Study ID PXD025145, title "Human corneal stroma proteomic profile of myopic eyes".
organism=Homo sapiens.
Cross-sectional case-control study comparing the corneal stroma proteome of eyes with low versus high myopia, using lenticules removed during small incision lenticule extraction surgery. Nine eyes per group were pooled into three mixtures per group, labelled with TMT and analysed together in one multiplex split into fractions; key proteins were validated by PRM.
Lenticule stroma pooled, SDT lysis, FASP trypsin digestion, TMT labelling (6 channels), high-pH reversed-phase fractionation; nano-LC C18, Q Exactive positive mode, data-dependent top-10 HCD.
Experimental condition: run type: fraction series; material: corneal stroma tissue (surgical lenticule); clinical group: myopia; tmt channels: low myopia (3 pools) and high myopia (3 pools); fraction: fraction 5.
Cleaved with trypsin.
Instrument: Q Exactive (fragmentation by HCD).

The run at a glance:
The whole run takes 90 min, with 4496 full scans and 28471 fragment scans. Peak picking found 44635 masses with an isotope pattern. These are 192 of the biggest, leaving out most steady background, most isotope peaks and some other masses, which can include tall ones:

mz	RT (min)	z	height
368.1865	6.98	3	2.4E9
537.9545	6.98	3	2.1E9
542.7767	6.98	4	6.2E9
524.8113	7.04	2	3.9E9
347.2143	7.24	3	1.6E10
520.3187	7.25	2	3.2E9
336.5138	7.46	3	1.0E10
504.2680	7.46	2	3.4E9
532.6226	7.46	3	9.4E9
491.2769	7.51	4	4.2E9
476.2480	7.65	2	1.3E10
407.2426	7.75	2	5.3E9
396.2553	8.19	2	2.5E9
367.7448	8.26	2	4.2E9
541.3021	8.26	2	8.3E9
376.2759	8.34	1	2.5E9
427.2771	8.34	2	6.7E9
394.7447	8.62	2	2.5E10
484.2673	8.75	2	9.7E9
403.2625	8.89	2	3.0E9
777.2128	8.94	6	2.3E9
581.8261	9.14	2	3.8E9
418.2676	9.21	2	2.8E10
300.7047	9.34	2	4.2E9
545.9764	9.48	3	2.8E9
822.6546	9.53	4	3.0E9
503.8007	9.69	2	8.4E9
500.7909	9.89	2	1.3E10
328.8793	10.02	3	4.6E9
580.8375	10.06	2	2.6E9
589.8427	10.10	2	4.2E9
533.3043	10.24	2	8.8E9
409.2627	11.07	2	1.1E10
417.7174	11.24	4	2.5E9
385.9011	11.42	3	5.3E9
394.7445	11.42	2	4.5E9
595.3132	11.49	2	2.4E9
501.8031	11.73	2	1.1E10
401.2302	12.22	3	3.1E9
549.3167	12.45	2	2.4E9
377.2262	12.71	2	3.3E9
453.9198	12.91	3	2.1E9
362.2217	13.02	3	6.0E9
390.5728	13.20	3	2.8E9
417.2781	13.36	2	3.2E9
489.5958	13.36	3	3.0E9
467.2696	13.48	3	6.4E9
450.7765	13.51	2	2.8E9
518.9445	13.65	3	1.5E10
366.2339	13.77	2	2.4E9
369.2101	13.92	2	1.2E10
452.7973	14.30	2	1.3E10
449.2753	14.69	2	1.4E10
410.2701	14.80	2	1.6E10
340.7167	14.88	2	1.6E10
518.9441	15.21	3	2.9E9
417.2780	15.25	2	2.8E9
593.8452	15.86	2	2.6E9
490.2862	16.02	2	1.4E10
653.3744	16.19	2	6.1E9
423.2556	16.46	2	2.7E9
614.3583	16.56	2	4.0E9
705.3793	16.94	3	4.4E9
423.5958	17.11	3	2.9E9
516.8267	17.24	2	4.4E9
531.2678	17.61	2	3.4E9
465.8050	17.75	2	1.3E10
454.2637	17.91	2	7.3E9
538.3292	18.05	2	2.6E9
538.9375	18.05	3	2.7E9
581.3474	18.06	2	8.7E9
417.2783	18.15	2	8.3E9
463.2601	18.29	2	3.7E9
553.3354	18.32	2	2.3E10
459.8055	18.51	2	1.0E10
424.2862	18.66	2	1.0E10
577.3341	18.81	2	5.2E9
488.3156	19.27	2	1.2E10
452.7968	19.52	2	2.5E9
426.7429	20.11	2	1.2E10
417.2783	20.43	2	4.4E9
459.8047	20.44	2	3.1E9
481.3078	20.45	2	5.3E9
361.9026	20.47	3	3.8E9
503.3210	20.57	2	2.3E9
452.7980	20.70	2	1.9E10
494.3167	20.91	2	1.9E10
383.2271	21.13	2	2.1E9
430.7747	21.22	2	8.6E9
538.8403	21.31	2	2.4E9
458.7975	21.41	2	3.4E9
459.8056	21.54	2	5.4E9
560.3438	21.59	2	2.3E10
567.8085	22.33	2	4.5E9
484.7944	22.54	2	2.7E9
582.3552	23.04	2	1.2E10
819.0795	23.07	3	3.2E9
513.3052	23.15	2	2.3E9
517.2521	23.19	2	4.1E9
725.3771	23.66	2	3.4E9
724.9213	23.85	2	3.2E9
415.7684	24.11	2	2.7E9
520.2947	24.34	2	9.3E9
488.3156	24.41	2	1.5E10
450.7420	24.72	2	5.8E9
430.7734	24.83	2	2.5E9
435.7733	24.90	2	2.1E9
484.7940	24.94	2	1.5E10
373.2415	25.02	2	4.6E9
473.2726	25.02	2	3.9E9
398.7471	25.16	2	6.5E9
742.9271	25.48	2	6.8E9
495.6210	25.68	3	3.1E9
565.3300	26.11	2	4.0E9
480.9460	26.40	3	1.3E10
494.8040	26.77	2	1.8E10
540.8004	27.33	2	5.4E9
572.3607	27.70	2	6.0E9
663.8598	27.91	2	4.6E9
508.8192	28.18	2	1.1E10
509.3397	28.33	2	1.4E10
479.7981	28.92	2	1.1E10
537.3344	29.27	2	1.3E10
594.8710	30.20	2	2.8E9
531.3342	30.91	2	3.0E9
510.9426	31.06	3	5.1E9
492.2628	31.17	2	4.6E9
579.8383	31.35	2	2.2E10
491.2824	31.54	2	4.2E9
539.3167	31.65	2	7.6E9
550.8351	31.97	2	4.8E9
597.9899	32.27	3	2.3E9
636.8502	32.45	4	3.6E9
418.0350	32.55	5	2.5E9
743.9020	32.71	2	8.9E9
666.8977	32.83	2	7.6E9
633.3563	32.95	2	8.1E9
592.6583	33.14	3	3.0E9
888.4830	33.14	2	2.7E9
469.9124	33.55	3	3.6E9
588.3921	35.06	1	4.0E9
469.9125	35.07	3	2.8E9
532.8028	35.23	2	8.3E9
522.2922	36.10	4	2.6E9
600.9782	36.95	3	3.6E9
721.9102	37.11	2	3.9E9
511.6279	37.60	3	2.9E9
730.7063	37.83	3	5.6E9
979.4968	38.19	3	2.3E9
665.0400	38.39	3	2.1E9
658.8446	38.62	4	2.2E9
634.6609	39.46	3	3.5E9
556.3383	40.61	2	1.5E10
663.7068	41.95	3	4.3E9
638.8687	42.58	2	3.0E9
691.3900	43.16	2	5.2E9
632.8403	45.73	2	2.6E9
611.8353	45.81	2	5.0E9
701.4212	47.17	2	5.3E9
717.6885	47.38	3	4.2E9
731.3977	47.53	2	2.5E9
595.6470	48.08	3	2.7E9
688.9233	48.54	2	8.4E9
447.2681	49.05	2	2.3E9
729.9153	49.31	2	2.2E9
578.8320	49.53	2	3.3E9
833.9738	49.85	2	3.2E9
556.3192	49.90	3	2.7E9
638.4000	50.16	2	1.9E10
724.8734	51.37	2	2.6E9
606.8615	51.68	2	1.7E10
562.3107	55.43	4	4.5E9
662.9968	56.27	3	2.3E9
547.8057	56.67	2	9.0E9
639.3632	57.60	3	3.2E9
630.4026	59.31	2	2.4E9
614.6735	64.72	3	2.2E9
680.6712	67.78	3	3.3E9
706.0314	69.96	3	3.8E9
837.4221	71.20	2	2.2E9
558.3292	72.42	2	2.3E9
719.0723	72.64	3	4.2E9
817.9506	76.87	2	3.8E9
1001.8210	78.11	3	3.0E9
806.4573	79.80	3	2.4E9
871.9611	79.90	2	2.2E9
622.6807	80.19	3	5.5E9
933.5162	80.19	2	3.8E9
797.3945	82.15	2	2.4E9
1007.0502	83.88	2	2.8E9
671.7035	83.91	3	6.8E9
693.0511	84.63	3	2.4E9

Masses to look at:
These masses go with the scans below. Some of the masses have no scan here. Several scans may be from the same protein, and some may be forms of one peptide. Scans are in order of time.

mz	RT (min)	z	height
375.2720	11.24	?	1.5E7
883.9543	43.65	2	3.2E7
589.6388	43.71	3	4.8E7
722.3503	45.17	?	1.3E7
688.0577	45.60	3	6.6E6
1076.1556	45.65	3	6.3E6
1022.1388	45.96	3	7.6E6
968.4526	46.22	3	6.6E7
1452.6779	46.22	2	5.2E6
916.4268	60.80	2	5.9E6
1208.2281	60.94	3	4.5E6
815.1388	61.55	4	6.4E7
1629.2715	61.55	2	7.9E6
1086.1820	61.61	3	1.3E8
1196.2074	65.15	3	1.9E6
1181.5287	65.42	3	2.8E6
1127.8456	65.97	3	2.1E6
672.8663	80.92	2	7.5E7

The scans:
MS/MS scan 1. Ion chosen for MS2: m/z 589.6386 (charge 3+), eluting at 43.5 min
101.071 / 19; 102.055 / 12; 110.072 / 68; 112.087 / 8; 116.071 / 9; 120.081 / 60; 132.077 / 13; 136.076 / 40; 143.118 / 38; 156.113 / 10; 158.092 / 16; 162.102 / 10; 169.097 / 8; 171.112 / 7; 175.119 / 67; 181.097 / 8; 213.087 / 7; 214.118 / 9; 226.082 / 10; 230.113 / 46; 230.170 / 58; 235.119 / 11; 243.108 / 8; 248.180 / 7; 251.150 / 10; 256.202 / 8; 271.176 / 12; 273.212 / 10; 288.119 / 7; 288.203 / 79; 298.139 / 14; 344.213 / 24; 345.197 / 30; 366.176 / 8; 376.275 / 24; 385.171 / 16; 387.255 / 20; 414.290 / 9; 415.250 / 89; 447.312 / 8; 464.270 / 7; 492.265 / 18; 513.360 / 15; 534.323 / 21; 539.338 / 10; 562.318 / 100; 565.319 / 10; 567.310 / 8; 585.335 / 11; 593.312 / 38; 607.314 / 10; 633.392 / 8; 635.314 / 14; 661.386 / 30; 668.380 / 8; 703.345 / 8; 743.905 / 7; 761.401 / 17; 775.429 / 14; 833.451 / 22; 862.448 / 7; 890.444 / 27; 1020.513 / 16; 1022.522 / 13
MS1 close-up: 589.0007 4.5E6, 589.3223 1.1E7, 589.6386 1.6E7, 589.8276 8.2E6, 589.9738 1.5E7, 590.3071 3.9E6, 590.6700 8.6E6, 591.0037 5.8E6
What it could be:
* (+229.16)-NAFVNQPTADLHPN (0.60)
Source protein: Collagen alpha-1(XII) chain (COL12A1, Q99715), if the peptide is right
Ion assignments: 230.113 -> y2 | 344.213 -> b1 | 415.250 -> b2 | 562.318 -> b3 | 661.386 -> b4 | 775.429 -> b5 | 213.087 -> y2-17 | 703.345 -> y13-18^2+ | 387.255 -> a2 | 534.323 -> a3 | 633.392 -> a4 | 288.119 -> int. TAD | 366.176 -> int. DLH | 385.171 -> int. PTAD | 635.314 -> int. PTADLH | 101.071 -> Q immonium | 110.072 -> H immonium | 120.081 -> F immonium | 230.170 -> intact tag

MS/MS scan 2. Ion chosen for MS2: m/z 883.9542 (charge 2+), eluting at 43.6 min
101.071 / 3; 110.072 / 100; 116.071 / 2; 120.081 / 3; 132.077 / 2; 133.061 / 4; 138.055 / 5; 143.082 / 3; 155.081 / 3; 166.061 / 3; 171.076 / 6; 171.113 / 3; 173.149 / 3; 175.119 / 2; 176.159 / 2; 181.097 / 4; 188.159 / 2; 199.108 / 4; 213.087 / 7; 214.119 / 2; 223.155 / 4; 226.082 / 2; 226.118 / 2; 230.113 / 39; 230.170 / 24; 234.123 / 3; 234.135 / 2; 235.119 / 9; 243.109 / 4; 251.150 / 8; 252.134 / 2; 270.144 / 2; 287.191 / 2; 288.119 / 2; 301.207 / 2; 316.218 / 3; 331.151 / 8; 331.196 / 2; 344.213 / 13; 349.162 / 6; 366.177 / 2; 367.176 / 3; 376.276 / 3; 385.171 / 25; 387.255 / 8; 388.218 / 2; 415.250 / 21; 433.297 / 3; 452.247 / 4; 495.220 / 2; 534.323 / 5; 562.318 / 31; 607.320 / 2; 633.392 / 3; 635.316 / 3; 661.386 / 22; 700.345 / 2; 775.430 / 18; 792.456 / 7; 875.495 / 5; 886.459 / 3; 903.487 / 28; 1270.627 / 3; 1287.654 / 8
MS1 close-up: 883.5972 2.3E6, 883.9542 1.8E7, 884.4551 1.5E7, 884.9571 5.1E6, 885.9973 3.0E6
What it could be:
* (+229.16)-NAFVNQPTADLHPN (0.99)
Source protein: Collagen alpha-1(XII) chain (COL12A1, Q99715)
Ion assignments: 133.061 -> y1 | 230.113 -> y2 | 367.176 -> y3 | 344.213 -> b1 | 415.250 -> b2 | 562.318 -> b3 | 661.386 -> b4 | 775.430 -> b5 | 903.487 -> b6 | 1287.654 -> b10 | 213.087 -> y2-17 | 349.162 -> y3-18 | 886.459 -> b6-17 | 1270.627 -> b10-17 | 316.218 -> a1 | 387.255 -> a2 | 534.323 -> a3 | 633.392 -> a4 | 875.495 -> a6 | 171.113 -> int. PT-28 | 181.097 -> int. PT-18 | 199.108 -> int. PT | 214.119 -> int. VN | 223.155 -> int. LH-28 | 226.118 -> int. QP | 235.119 -> int. HP | 243.109 -> int. NQ | 251.150 -> int. LH | 252.134 -> int. PTA-18 | 270.144 -> int. PTA | 288.119 -> int. TAD | 366.177 -> int. DLH | 385.171 -> int. PTAD | 635.316 -> int. PTADLH | 101.071 -> Q immonium | 110.072 -> H immonium | 120.081 -> F immonium | 230.170 -> intact tag

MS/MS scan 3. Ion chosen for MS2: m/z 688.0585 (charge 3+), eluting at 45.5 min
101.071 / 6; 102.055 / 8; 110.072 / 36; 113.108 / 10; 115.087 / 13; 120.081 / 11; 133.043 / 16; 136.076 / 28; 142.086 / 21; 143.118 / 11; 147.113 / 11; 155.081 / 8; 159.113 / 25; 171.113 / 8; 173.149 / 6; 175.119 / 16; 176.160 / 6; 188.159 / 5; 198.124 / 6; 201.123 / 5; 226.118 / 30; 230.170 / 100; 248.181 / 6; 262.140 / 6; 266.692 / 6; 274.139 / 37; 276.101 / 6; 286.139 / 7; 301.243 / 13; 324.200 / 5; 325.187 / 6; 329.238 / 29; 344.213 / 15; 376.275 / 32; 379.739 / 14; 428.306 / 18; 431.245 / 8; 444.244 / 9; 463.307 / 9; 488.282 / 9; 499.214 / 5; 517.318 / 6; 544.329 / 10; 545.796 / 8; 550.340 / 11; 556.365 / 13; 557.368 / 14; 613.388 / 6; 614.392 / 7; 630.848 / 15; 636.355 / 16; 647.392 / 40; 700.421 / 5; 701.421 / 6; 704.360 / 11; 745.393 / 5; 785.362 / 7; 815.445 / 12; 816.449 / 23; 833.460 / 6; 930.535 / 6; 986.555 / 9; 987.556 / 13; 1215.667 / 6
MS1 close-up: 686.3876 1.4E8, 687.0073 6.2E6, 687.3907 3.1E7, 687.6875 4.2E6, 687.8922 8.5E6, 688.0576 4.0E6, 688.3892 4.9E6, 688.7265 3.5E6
What it could be:
* DYK(+229.16)PQVGVIADPSSK(+229.16) (0.99)
Source protein: Collagen alpha-1(XII) chain (COL12A1, Q99715)
Ion assignments: 376.275 -> y1 | 463.307 -> y2 | 550.340 -> y3 | 647.392 -> y4 | 324.200 -> y4^2+ | 833.460 -> y6 | 636.355 -> b3 | 745.393 -> y5-17 | 815.445 -> y6-18 | 101.071 -> Q immonium | 136.076 -> Y immonium | 230.170 -> intact tag

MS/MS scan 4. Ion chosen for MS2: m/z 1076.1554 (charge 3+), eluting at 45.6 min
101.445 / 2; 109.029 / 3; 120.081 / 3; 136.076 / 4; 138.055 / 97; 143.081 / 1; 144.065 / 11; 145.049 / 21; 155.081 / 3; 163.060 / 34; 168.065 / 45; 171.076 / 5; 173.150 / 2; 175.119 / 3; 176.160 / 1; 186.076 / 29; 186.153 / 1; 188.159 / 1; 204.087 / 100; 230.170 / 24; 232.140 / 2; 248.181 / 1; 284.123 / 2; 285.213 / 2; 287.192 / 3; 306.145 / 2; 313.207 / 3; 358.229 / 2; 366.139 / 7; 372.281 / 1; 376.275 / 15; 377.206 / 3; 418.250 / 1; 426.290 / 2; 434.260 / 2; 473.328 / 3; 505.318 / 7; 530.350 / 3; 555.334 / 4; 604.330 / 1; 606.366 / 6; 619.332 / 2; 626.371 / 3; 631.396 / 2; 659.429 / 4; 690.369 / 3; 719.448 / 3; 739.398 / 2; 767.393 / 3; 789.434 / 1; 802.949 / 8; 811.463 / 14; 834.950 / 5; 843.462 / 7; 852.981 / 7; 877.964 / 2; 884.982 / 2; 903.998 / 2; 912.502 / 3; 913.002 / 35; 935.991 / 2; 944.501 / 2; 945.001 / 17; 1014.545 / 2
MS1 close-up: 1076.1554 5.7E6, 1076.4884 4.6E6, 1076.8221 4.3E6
What it could be:
* (+229.16)-M(+15.99)LEAYN(+1540.53)LTEK(+229.16) (0.90)
Source protein: Collagen alpha-1(XII) chain (COL12A1, Q99715)
Ion assignments: 376.275 -> y1 | 505.318 -> y2 | 606.366 -> y3 | 719.448 -> y4 | 377.206 -> b1 | 619.332 -> b3 | 690.369 -> b4 | 426.290 -> b2-64 | 555.334 -> b3-64 | 626.371 -> b4-64 | 789.434 -> b5-64 | 138.055 -> HexNAc fragment oxonium | 144.065 -> HexNAc fragment oxonium | 168.065 -> HexNAc-2H2O oxonium | 186.076 -> HexNAc-H2O oxonium | 204.087 -> HexNAc oxonium | 366.139 -> HexHexNAc oxonium | 843.462 -> Y0^2+ | 945.001 -> Y1^2+ | 136.076 -> Y immonium | 230.170 -> intact tag

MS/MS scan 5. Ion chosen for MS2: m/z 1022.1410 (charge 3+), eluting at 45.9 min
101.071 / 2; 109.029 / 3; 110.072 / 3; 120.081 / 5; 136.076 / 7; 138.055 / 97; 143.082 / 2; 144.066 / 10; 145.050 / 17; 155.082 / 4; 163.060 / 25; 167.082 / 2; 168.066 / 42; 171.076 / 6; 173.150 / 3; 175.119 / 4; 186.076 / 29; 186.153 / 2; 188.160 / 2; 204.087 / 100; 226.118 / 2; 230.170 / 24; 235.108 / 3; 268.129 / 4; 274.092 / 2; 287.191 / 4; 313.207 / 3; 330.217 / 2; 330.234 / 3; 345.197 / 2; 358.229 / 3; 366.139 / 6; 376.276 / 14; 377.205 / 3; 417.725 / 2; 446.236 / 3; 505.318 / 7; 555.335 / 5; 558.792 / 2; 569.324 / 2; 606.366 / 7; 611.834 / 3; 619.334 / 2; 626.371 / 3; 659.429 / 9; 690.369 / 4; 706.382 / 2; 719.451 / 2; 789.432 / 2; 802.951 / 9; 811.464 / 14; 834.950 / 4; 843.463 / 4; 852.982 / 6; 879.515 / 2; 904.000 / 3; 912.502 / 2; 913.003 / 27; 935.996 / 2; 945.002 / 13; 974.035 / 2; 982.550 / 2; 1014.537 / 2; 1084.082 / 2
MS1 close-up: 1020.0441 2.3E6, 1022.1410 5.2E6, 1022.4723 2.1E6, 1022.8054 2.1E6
What it could be:
* (+229.16)-M(+15.99)LEAYN(+1378.48)LTEK(+229.16) (0.90)
Source protein: Collagen alpha-1(XII) chain (COL12A1, Q99715)
Ion assignments: 376.276 -> y1 | 505.318 -> y2 | 606.366 -> y3 | 719.451 -> y4 | 377.205 -> b1 | 619.334 -> b3 | 690.369 -> b4 | 555.335 -> b3-64 | 626.371 -> b4-64 | 789.432 -> b5-64 | 138.055 -> HexNAc fragment oxonium | 144.066 -> HexNAc fragment oxonium | 168.066 -> HexNAc-2H2O oxonium | 186.076 -> HexNAc-H2O oxonium | 204.087 -> HexNAc oxonium | 366.139 -> HexHexNAc oxonium | 843.463 -> Y0^2+ | 945.002 -> Y1^2+ | 235.108 -> int. AY | 136.076 -> Y immonium | 230.170 -> intact tag

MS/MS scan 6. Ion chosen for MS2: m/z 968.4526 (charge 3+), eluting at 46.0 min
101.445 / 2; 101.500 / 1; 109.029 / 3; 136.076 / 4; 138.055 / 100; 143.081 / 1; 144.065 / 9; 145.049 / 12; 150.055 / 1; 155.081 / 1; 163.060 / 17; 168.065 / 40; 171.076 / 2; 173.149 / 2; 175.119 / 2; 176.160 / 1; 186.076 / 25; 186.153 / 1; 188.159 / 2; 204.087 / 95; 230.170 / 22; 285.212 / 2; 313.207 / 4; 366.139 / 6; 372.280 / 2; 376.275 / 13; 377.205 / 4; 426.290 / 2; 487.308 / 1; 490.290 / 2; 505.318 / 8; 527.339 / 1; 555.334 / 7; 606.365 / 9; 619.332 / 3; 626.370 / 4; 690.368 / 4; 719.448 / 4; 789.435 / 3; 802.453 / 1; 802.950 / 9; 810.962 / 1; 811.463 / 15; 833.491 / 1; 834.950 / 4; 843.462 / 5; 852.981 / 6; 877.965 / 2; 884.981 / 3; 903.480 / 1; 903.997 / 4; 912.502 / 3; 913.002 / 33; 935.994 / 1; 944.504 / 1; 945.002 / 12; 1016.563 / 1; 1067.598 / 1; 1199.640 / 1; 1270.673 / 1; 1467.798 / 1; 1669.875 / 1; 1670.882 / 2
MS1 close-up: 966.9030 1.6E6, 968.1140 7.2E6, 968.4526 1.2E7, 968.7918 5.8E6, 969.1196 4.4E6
What it could be:
* (+229.16)-M(+15.99)LEAYN(+1216.42)LTEK(+229.16) via the M+1 peak (0.90)
Source protein: Collagen alpha-1(XII) chain (COL12A1, Q99715)
Ion assignments: 376.275 -> y1 | 505.318 -> y2 | 606.365 -> y3 | 719.448 -> y4 | 833.491 -> y5 | 1067.598 -> y7 | 377.205 -> b1 | 490.290 -> b2 | 619.332 -> b3 | 690.368 -> b4 | 487.308 -> y2-18 | 426.290 -> b2-64 | 555.334 -> b3-64 | 626.370 -> b4-64 | 789.435 -> b5-64 | 903.480 -> b6-64 | 1016.563 -> b7-64 | 138.055 -> HexNAc fragment oxonium | 144.065 -> HexNAc fragment oxonium | 168.065 -> HexNAc-2H2O oxonium | 186.076 -> HexNAc-H2O oxonium | 204.087 -> HexNAc oxonium | 366.139 -> HexHexNAc oxonium | 843.462 -> Y0^2+ | 945.002 -> Y1^2+ | 136.076 -> Y immonium | 230.170 -> intact tag

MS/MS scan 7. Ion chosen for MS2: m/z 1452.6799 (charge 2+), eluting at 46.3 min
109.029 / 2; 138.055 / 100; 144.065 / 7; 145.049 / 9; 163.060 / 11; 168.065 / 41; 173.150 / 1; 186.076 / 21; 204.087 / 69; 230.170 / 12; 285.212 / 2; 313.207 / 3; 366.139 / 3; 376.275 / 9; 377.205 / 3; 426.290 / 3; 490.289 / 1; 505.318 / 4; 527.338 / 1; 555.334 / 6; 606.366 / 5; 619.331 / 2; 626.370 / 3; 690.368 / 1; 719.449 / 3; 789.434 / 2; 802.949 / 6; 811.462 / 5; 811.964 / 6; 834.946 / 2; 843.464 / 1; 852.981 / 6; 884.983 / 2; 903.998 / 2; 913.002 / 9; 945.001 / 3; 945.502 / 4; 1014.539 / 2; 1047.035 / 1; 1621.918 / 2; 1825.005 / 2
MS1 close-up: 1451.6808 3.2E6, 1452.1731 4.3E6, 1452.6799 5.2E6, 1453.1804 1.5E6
What it could be:
* (+229.16)-M(+15.99)LEAYN(+1216.42)LTEK(+229.16) via the M+2 peak (0.90)
Source protein: Collagen alpha-1(XII) chain (COL12A1, Q99715)
Ion assignments: 376.275 -> y1 | 505.318 -> y2 | 606.366 -> y3 | 719.449 -> y4 | 377.205 -> b1 | 490.289 -> b2 | 619.331 -> b3 | 690.368 -> b4 | 426.290 -> b2-64 | 555.334 -> b3-64 | 626.370 -> b4-64 | 789.434 -> b5-64 | 138.055 -> HexNAc fragment oxonium | 144.065 -> HexNAc fragment oxonium | 168.065 -> HexNAc-2H2O oxonium | 186.076 -> HexNAc-H2O oxonium | 204.087 -> HexNAc oxonium | 366.139 -> HexHexNAc oxonium | 843.464 -> Y0^2+ | 945.001 -> Y1^2+ | 230.170 -> intact tag | 945.502 -> Y1^2+ iso1

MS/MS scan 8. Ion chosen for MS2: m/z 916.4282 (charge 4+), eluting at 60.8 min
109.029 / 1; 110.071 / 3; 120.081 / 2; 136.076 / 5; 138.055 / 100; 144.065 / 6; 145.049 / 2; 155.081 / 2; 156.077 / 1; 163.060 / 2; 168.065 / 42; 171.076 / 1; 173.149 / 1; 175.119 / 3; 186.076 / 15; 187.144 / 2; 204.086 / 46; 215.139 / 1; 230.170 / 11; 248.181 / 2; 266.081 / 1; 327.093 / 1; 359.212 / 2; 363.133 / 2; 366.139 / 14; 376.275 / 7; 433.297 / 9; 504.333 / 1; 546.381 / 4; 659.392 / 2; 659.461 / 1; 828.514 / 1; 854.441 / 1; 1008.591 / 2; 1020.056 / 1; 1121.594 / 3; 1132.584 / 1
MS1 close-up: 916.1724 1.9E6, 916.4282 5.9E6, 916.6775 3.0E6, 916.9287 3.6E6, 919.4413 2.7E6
What it could be:
* (+229.16)-EAGN(+1622.58)ITTDGYEILGK(+229.16) via the M+1 peak (0.90)
Source protein: Collagen alpha-1(XII) chain (COL12A1, Q99715)
Ion assignments: 376.275 -> y1 | 433.297 -> y2 | 546.381 -> y3 | 659.461 -> y4 | 1008.591 -> y7 | 359.212 -> b1 | 138.055 -> HexNAc fragment oxonium | 144.065 -> HexNAc fragment oxonium | 168.065 -> HexNAc-2H2O oxonium | 186.076 -> HexNAc-H2O oxonium | 204.086 -> HexNAc oxonium | 366.139 -> HexHexNAc oxonium | 1020.056 -> Y0^2+ | 1121.594 -> Y1^2+ | 187.144 -> int. IT-28 | 215.139 -> int. IT | 136.076 -> Y immonium | 230.170 -> intact tag

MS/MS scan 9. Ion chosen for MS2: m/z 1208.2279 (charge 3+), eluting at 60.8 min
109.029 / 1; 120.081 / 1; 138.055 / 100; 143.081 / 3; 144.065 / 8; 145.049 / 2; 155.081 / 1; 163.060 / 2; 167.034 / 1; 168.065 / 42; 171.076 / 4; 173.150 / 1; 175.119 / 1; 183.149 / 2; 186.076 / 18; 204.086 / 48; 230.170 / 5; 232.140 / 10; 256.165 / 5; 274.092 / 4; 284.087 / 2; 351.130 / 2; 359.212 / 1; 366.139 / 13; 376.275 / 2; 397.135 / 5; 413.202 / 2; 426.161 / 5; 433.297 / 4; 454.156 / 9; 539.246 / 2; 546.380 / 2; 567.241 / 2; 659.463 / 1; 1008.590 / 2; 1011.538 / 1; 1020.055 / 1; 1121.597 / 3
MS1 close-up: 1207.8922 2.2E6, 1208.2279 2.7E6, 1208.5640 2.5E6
What it could be:
* (+229.16)-EAGN(+1581.56)ITTDGYEILGK(+229.16) via the M+2 peak (0.90)
Source protein: Collagen alpha-1(XII) chain (COL12A1, Q99715)
Ion assignments: 376.275 -> y1 | 433.297 -> y2 | 546.380 -> y3 | 659.463 -> y4 | 1008.590 -> y7 | 359.212 -> b1 | 138.055 -> HexNAc fragment oxonium | 144.065 -> HexNAc fragment oxonium | 168.065 -> HexNAc-2H2O oxonium | 186.076 -> HexNAc-H2O oxonium | 204.086 -> HexNAc oxonium | 366.139 -> HexHexNAc oxonium | 1020.055 -> Y0^2+ | 1121.597 -> Y1^2+ | 230.170 -> intact tag

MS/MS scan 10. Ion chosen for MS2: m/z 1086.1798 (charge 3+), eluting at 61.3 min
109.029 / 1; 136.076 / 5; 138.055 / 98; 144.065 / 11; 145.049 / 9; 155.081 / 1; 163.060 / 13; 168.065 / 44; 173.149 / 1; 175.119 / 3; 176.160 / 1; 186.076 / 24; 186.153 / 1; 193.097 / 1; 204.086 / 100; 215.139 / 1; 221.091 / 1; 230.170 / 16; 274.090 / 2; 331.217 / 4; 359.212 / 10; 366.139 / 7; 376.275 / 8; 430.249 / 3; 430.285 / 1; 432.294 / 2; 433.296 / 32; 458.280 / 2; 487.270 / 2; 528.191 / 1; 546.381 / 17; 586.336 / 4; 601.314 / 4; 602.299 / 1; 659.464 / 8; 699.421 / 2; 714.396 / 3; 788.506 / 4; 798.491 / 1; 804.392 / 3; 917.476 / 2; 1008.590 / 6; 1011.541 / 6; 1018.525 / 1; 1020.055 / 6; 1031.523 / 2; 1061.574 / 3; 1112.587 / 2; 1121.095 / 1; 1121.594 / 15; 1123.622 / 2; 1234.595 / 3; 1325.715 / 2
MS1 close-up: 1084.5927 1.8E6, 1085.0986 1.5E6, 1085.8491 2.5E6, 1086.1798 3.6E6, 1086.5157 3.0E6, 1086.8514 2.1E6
What it could be:
* (+229.16)-EAGN(+1216.42)ITTDGYEILGK(+229.16) via the M+1 peak (0.90)
Source protein: Collagen alpha-1(XII) chain (COL12A1, Q99715)
Ion assignments: 376.275 -> y1 | 433.296 -> y2 | 546.381 -> y3 | 659.464 -> y4 | 788.506 -> y5 | 1008.590 -> y7 | 1123.622 -> y8 | 1325.715 -> y10 | 359.212 -> b1 | 430.249 -> b2 | 487.270 -> b3 | 601.314 -> b4 | 714.396 -> b5 | 1031.523 -> b8 | 331.217 -> a1 | 138.055 -> HexNAc fragment oxonium | 144.065 -> HexNAc fragment oxonium | 168.065 -> HexNAc-2H2O oxonium | 186.076 -> HexNAc-H2O oxonium | 204.086 -> HexNAc oxonium | 366.139 -> HexHexNAc oxonium | 528.191 -> Hex2HexNAc oxonium | 1020.055 -> Y0^2+ | 1121.594 -> Y1^2+ | 193.097 -> int. GY-28 | 215.139 -> int. IT | 221.091 -> int. GY | 136.076 -> Y immonium | 230.170 -> intact tag

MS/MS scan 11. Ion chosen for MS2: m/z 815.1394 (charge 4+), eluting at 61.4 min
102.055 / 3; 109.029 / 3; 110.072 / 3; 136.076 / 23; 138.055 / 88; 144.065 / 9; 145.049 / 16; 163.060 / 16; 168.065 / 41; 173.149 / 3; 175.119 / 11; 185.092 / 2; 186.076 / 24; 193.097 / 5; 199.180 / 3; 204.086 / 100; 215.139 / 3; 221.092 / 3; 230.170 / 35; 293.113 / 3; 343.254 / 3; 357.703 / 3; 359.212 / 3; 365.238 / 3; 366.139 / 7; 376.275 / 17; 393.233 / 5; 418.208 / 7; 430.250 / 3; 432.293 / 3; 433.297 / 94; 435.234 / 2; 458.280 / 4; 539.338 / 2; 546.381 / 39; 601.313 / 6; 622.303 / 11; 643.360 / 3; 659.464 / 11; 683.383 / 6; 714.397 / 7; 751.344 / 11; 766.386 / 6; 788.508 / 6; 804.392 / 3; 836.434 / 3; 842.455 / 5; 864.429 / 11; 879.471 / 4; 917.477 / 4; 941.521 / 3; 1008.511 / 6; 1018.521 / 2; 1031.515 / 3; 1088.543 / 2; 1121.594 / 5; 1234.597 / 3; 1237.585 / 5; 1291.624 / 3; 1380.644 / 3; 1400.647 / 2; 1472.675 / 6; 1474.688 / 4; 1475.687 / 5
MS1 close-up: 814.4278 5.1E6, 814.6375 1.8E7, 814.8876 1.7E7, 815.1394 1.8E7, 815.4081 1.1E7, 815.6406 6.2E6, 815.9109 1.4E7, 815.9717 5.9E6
What it could be: no peptide assigned

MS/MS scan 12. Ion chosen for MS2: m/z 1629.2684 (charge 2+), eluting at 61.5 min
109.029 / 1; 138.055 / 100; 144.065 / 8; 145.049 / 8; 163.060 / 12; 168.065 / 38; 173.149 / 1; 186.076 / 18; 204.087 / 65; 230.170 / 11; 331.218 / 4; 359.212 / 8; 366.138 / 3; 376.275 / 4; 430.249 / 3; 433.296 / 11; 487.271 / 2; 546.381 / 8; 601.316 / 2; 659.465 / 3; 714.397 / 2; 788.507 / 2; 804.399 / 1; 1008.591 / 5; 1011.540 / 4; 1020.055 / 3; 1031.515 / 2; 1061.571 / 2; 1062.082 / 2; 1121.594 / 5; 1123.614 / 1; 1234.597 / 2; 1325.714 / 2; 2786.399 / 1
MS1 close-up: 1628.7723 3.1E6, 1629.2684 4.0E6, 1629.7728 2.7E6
What it could be:
* (+229.16)-EAGN(+1216.42)ITTDGYEILGK(+229.16) via the M+2 peak (0.90)
Source protein: Collagen alpha-1(XII) chain (COL12A1, Q99715)
Ion assignments: 376.275 -> y1 | 433.296 -> y2 | 546.381 -> y3 | 659.465 -> y4 | 788.507 -> y5 | 1008.591 -> y7 | 1123.614 -> y8 | 1325.714 -> y10 | 359.212 -> b1 | 430.249 -> b2 | 487.271 -> b3 | 601.316 -> b4 | 714.397 -> b5 | 1031.515 -> b8 | 331.218 -> a1 | 138.055 -> HexNAc fragment oxonium | 144.065 -> HexNAc fragment oxonium | 168.065 -> HexNAc-2H2O oxonium | 186.076 -> HexNAc-H2O oxonium | 204.087 -> HexNAc oxonium | 366.138 -> HexHexNAc oxonium | 1020.055 -> Y0^2+ | 1121.594 -> Y1^2+ | 230.170 -> intact tag

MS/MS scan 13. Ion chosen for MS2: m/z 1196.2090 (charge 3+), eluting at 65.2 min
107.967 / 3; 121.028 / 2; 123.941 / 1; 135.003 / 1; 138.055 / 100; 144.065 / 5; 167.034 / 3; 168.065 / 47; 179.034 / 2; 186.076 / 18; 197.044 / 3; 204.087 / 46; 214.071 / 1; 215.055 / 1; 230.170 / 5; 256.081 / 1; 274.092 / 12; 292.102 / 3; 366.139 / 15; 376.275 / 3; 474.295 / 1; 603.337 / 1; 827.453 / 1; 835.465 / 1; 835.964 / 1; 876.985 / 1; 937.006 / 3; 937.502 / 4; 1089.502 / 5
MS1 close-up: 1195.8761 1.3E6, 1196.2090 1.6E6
What it could be:
* (+229.16)-MLEAYNLTEK(+229.16) carrying about 1915 Da of N-glycan of unsettled composition, taking the precursor as the M+2 isotope peak (0.90)
Source protein: Collagen alpha-1(XII) chain (COL12A1, Q99715)
Ion assignments: 376.275 -> y1 | 474.295 -> b2 | 603.337 -> b3 | 138.055 -> HexNAc fragment oxonium | 144.065 -> HexNAc fragment oxonium | 168.065 -> HexNAc-2H2O oxonium | 186.076 -> HexNAc-H2O oxonium | 204.087 -> HexNAc oxonium | 366.139 -> HexHexNAc oxonium | 835.465 -> Y0^2+ | 937.006 -> Y1^2+ | 230.170 -> intact tag | 835.964 -> Y0^2+ iso1 | 937.502 -> Y1^2+ iso1

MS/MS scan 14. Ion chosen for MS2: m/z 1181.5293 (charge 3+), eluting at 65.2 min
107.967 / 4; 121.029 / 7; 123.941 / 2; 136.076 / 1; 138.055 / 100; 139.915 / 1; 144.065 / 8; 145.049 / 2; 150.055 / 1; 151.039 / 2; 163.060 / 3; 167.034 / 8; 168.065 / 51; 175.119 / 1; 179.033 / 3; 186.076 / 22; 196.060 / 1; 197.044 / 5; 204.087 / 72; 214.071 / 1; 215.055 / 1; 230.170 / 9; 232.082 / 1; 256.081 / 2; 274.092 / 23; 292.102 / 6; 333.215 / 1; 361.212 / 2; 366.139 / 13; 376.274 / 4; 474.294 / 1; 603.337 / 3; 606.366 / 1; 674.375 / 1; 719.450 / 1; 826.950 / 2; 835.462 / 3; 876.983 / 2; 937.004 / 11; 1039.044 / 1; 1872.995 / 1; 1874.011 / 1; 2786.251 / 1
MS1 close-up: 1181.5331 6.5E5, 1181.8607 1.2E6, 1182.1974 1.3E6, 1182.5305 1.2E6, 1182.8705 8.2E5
What it could be:
* (+229.16)-MLEAYN(+1872.65)LTEK(+229.16) (0.90)
Source protein: Collagen alpha-1(XII) chain (COL12A1, Q99715)
Ion assignments: 376.274 -> y1 | 606.366 -> y3 | 719.450 -> y4 | 361.212 -> b1 | 474.294 -> b2 | 603.337 -> b3 | 674.375 -> b4 | 333.215 -> a1 | 138.055 -> HexNAc fragment oxonium | 144.065 -> HexNAc fragment oxonium | 168.065 -> HexNAc-2H2O oxonium | 186.076 -> HexNAc-H2O oxonium | 204.087 -> HexNAc oxonium | 274.092 -> NeuAc-H2O oxonium | 292.102 -> NeuAc oxonium | 366.139 -> HexHexNAc oxonium | 835.462 -> Y0^2+ | 937.004 -> Y1^2+ | 1872.995 -> Y1 | 136.076 -> Y immonium | 230.170 -> intact tag | 1874.011 -> Y1 iso1

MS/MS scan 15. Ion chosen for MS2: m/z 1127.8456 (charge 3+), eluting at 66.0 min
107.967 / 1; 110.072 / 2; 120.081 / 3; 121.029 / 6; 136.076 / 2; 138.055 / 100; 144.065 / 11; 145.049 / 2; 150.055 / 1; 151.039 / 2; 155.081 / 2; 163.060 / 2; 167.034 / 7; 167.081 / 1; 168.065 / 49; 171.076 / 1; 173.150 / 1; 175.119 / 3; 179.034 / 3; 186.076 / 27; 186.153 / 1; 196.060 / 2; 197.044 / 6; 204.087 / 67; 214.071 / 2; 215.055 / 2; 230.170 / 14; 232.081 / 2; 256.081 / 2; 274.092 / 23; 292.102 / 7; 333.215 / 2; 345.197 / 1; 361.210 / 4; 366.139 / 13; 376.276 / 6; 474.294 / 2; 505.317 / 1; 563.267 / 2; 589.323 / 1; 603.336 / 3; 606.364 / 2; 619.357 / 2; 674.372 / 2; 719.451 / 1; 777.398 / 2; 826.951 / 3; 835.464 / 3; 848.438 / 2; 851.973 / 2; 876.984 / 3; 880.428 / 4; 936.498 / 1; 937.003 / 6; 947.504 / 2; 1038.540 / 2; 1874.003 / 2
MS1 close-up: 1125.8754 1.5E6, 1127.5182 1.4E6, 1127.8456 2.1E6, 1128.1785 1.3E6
What it could be:
* (+229.16)-MLEAYN(+1710.60)LTEK(+229.16) via the M+1 peak (0.90)
Source protein: Collagen alpha-1(XII) chain (COL12A1, Q99715)
Ion assignments: 376.276 -> y1 | 505.317 -> y2 | 606.364 -> y3 | 719.451 -> y4 | 361.210 -> b1 | 474.294 -> b2 | 603.336 -> b3 | 674.372 -> b4 | 333.215 -> a1 | 138.055 -> HexNAc fragment oxonium | 144.065 -> HexNAc fragment oxonium | 168.065 -> HexNAc-2H2O oxonium | 186.076 -> HexNAc-H2O oxonium | 204.087 -> HexNAc oxonium | 274.092 -> NeuAc-H2O oxonium | 292.102 -> NeuAc oxonium | 366.139 -> HexHexNAc oxonium | 835.464 -> Y0^2+ | 937.003 -> Y1^2+ | 1038.540 -> Y2^2+ | 136.076 -> Y immonium | 230.170 -> intact tag

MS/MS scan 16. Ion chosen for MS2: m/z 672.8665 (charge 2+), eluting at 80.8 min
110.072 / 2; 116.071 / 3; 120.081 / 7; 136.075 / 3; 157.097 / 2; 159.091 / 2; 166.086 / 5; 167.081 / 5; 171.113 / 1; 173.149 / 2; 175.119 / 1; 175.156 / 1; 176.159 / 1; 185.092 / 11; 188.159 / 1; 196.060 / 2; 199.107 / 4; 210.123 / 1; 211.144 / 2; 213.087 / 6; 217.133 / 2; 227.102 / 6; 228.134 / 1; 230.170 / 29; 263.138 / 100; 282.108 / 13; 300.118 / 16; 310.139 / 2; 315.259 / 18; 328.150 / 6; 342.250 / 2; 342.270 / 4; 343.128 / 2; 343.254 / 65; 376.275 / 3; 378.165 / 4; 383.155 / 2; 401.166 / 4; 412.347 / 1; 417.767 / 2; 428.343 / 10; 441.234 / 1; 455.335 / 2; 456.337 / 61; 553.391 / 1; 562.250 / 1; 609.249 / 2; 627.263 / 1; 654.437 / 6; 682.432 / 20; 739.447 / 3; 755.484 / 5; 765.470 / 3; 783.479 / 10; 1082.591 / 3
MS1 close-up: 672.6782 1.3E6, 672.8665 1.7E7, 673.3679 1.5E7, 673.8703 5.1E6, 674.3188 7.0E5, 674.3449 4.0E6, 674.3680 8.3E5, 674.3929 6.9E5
What it could be:
* (+229.16)-LLPETPSDPF (0.99)
Source protein: Collagen alpha-1(XII) chain (COL12A1, Q99715)
Ion assignments: 166.086 -> y1 | 263.138 -> y2 | 378.165 -> y3 | 562.250 -> y5 | 343.254 -> b1 | 456.337 -> b2 | 553.391 -> b3 | 682.432 -> b4 | 783.479 -> b5 | 1082.591 -> b8 | 765.470 -> b5-18 | 315.259 -> a1 | 428.343 -> a2 | 654.437 -> a4 | 755.484 -> a5 | 157.097 -> int. PS-28 | 167.081 -> int. PS-18 | 171.113 -> int. TP-28 | 185.092 -> int. PS | 199.107 -> int. TP | 211.144 -> int. LP | 213.087 -> int. DP | 227.102 -> int. PE | 282.108 -> int. PSD-18 | 300.118 -> int. PSD | 310.139 -> int. PET-18 | 328.150 -> int. PET | 401.166 -> int. TPSD | 441.234 -> int. LPET | 627.263 -> int. PETPSD | 120.081 -> F immonium | 230.170 -> intact tag

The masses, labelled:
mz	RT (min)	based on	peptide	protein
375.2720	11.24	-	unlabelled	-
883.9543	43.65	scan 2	(+229.16)-NAFVNQPTADLHPN	COL12A1
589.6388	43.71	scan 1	(+229.16)-NAFVNQPTADLHPN (uncertain)	COL12A1, if the peptide is right
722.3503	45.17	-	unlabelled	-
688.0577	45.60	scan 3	DYK(+229.16)PQVGVIADPSSK(+229.16)	COL12A1
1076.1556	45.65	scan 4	(+229.16)-M(+15.99)LEAYN(+1540.53)LTEK(+229.16)	COL12A1
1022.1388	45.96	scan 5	(+229.16)-M(+15.99)LEAYN(+1378.48)LTEK(+229.16)	COL12A1
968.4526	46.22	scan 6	(+229.16)-M(+15.99)LEAYN(+1216.42)LTEK(+229.16) via the M+1 peak	COL12A1
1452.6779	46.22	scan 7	(+229.16)-M(+15.99)LEAYN(+1216.42)LTEK(+229.16) via the M+2 peak	COL12A1
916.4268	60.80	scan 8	(+229.16)-EAGN(+1622.58)ITTDGYEILGK(+229.16) via the M+1 peak	COL12A1
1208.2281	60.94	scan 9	(+229.16)-EAGN(+1581.56)ITTDGYEILGK(+229.16) via the M+2 peak	COL12A1
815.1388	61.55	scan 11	unlabelled	-
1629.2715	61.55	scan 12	(+229.16)-EAGN(+1216.42)ITTDGYEILGK(+229.16) via the M+2 peak	COL12A1
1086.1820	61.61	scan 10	(+229.16)-EAGN(+1216.42)ITTDGYEILGK(+229.16) via the M+1 peak	COL12A1
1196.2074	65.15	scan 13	(+229.16)-MLEAYNLTEK(+229.16) plus an N-glycan near 1915 Da; its composition is open, taking the precursor as the M+2 isotope peak	COL12A1
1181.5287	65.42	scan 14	(+229.16)-MLEAYN(+1872.65)LTEK(+229.16)	COL12A1
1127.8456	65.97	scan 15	(+229.16)-MLEAYN(+1710.60)LTEK(+229.16) via the M+1 peak	COL12A1
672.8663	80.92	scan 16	(+229.16)-LLPETPSDPF	COL12A1

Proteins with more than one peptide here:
- Scans 2, 3, 4, 5, 6, 7, 8, 9, 10, 12, 13, 14, 15 and 16: 5 peptides of Collagen alpha-1(XII) chain (COL12A1, Q99715). These scans cover residues 2523-2532, 2558-2571, 2585-2594, 2603-2617 and 2676-2690 of its 3063 residues. Scan 1 may belong here too.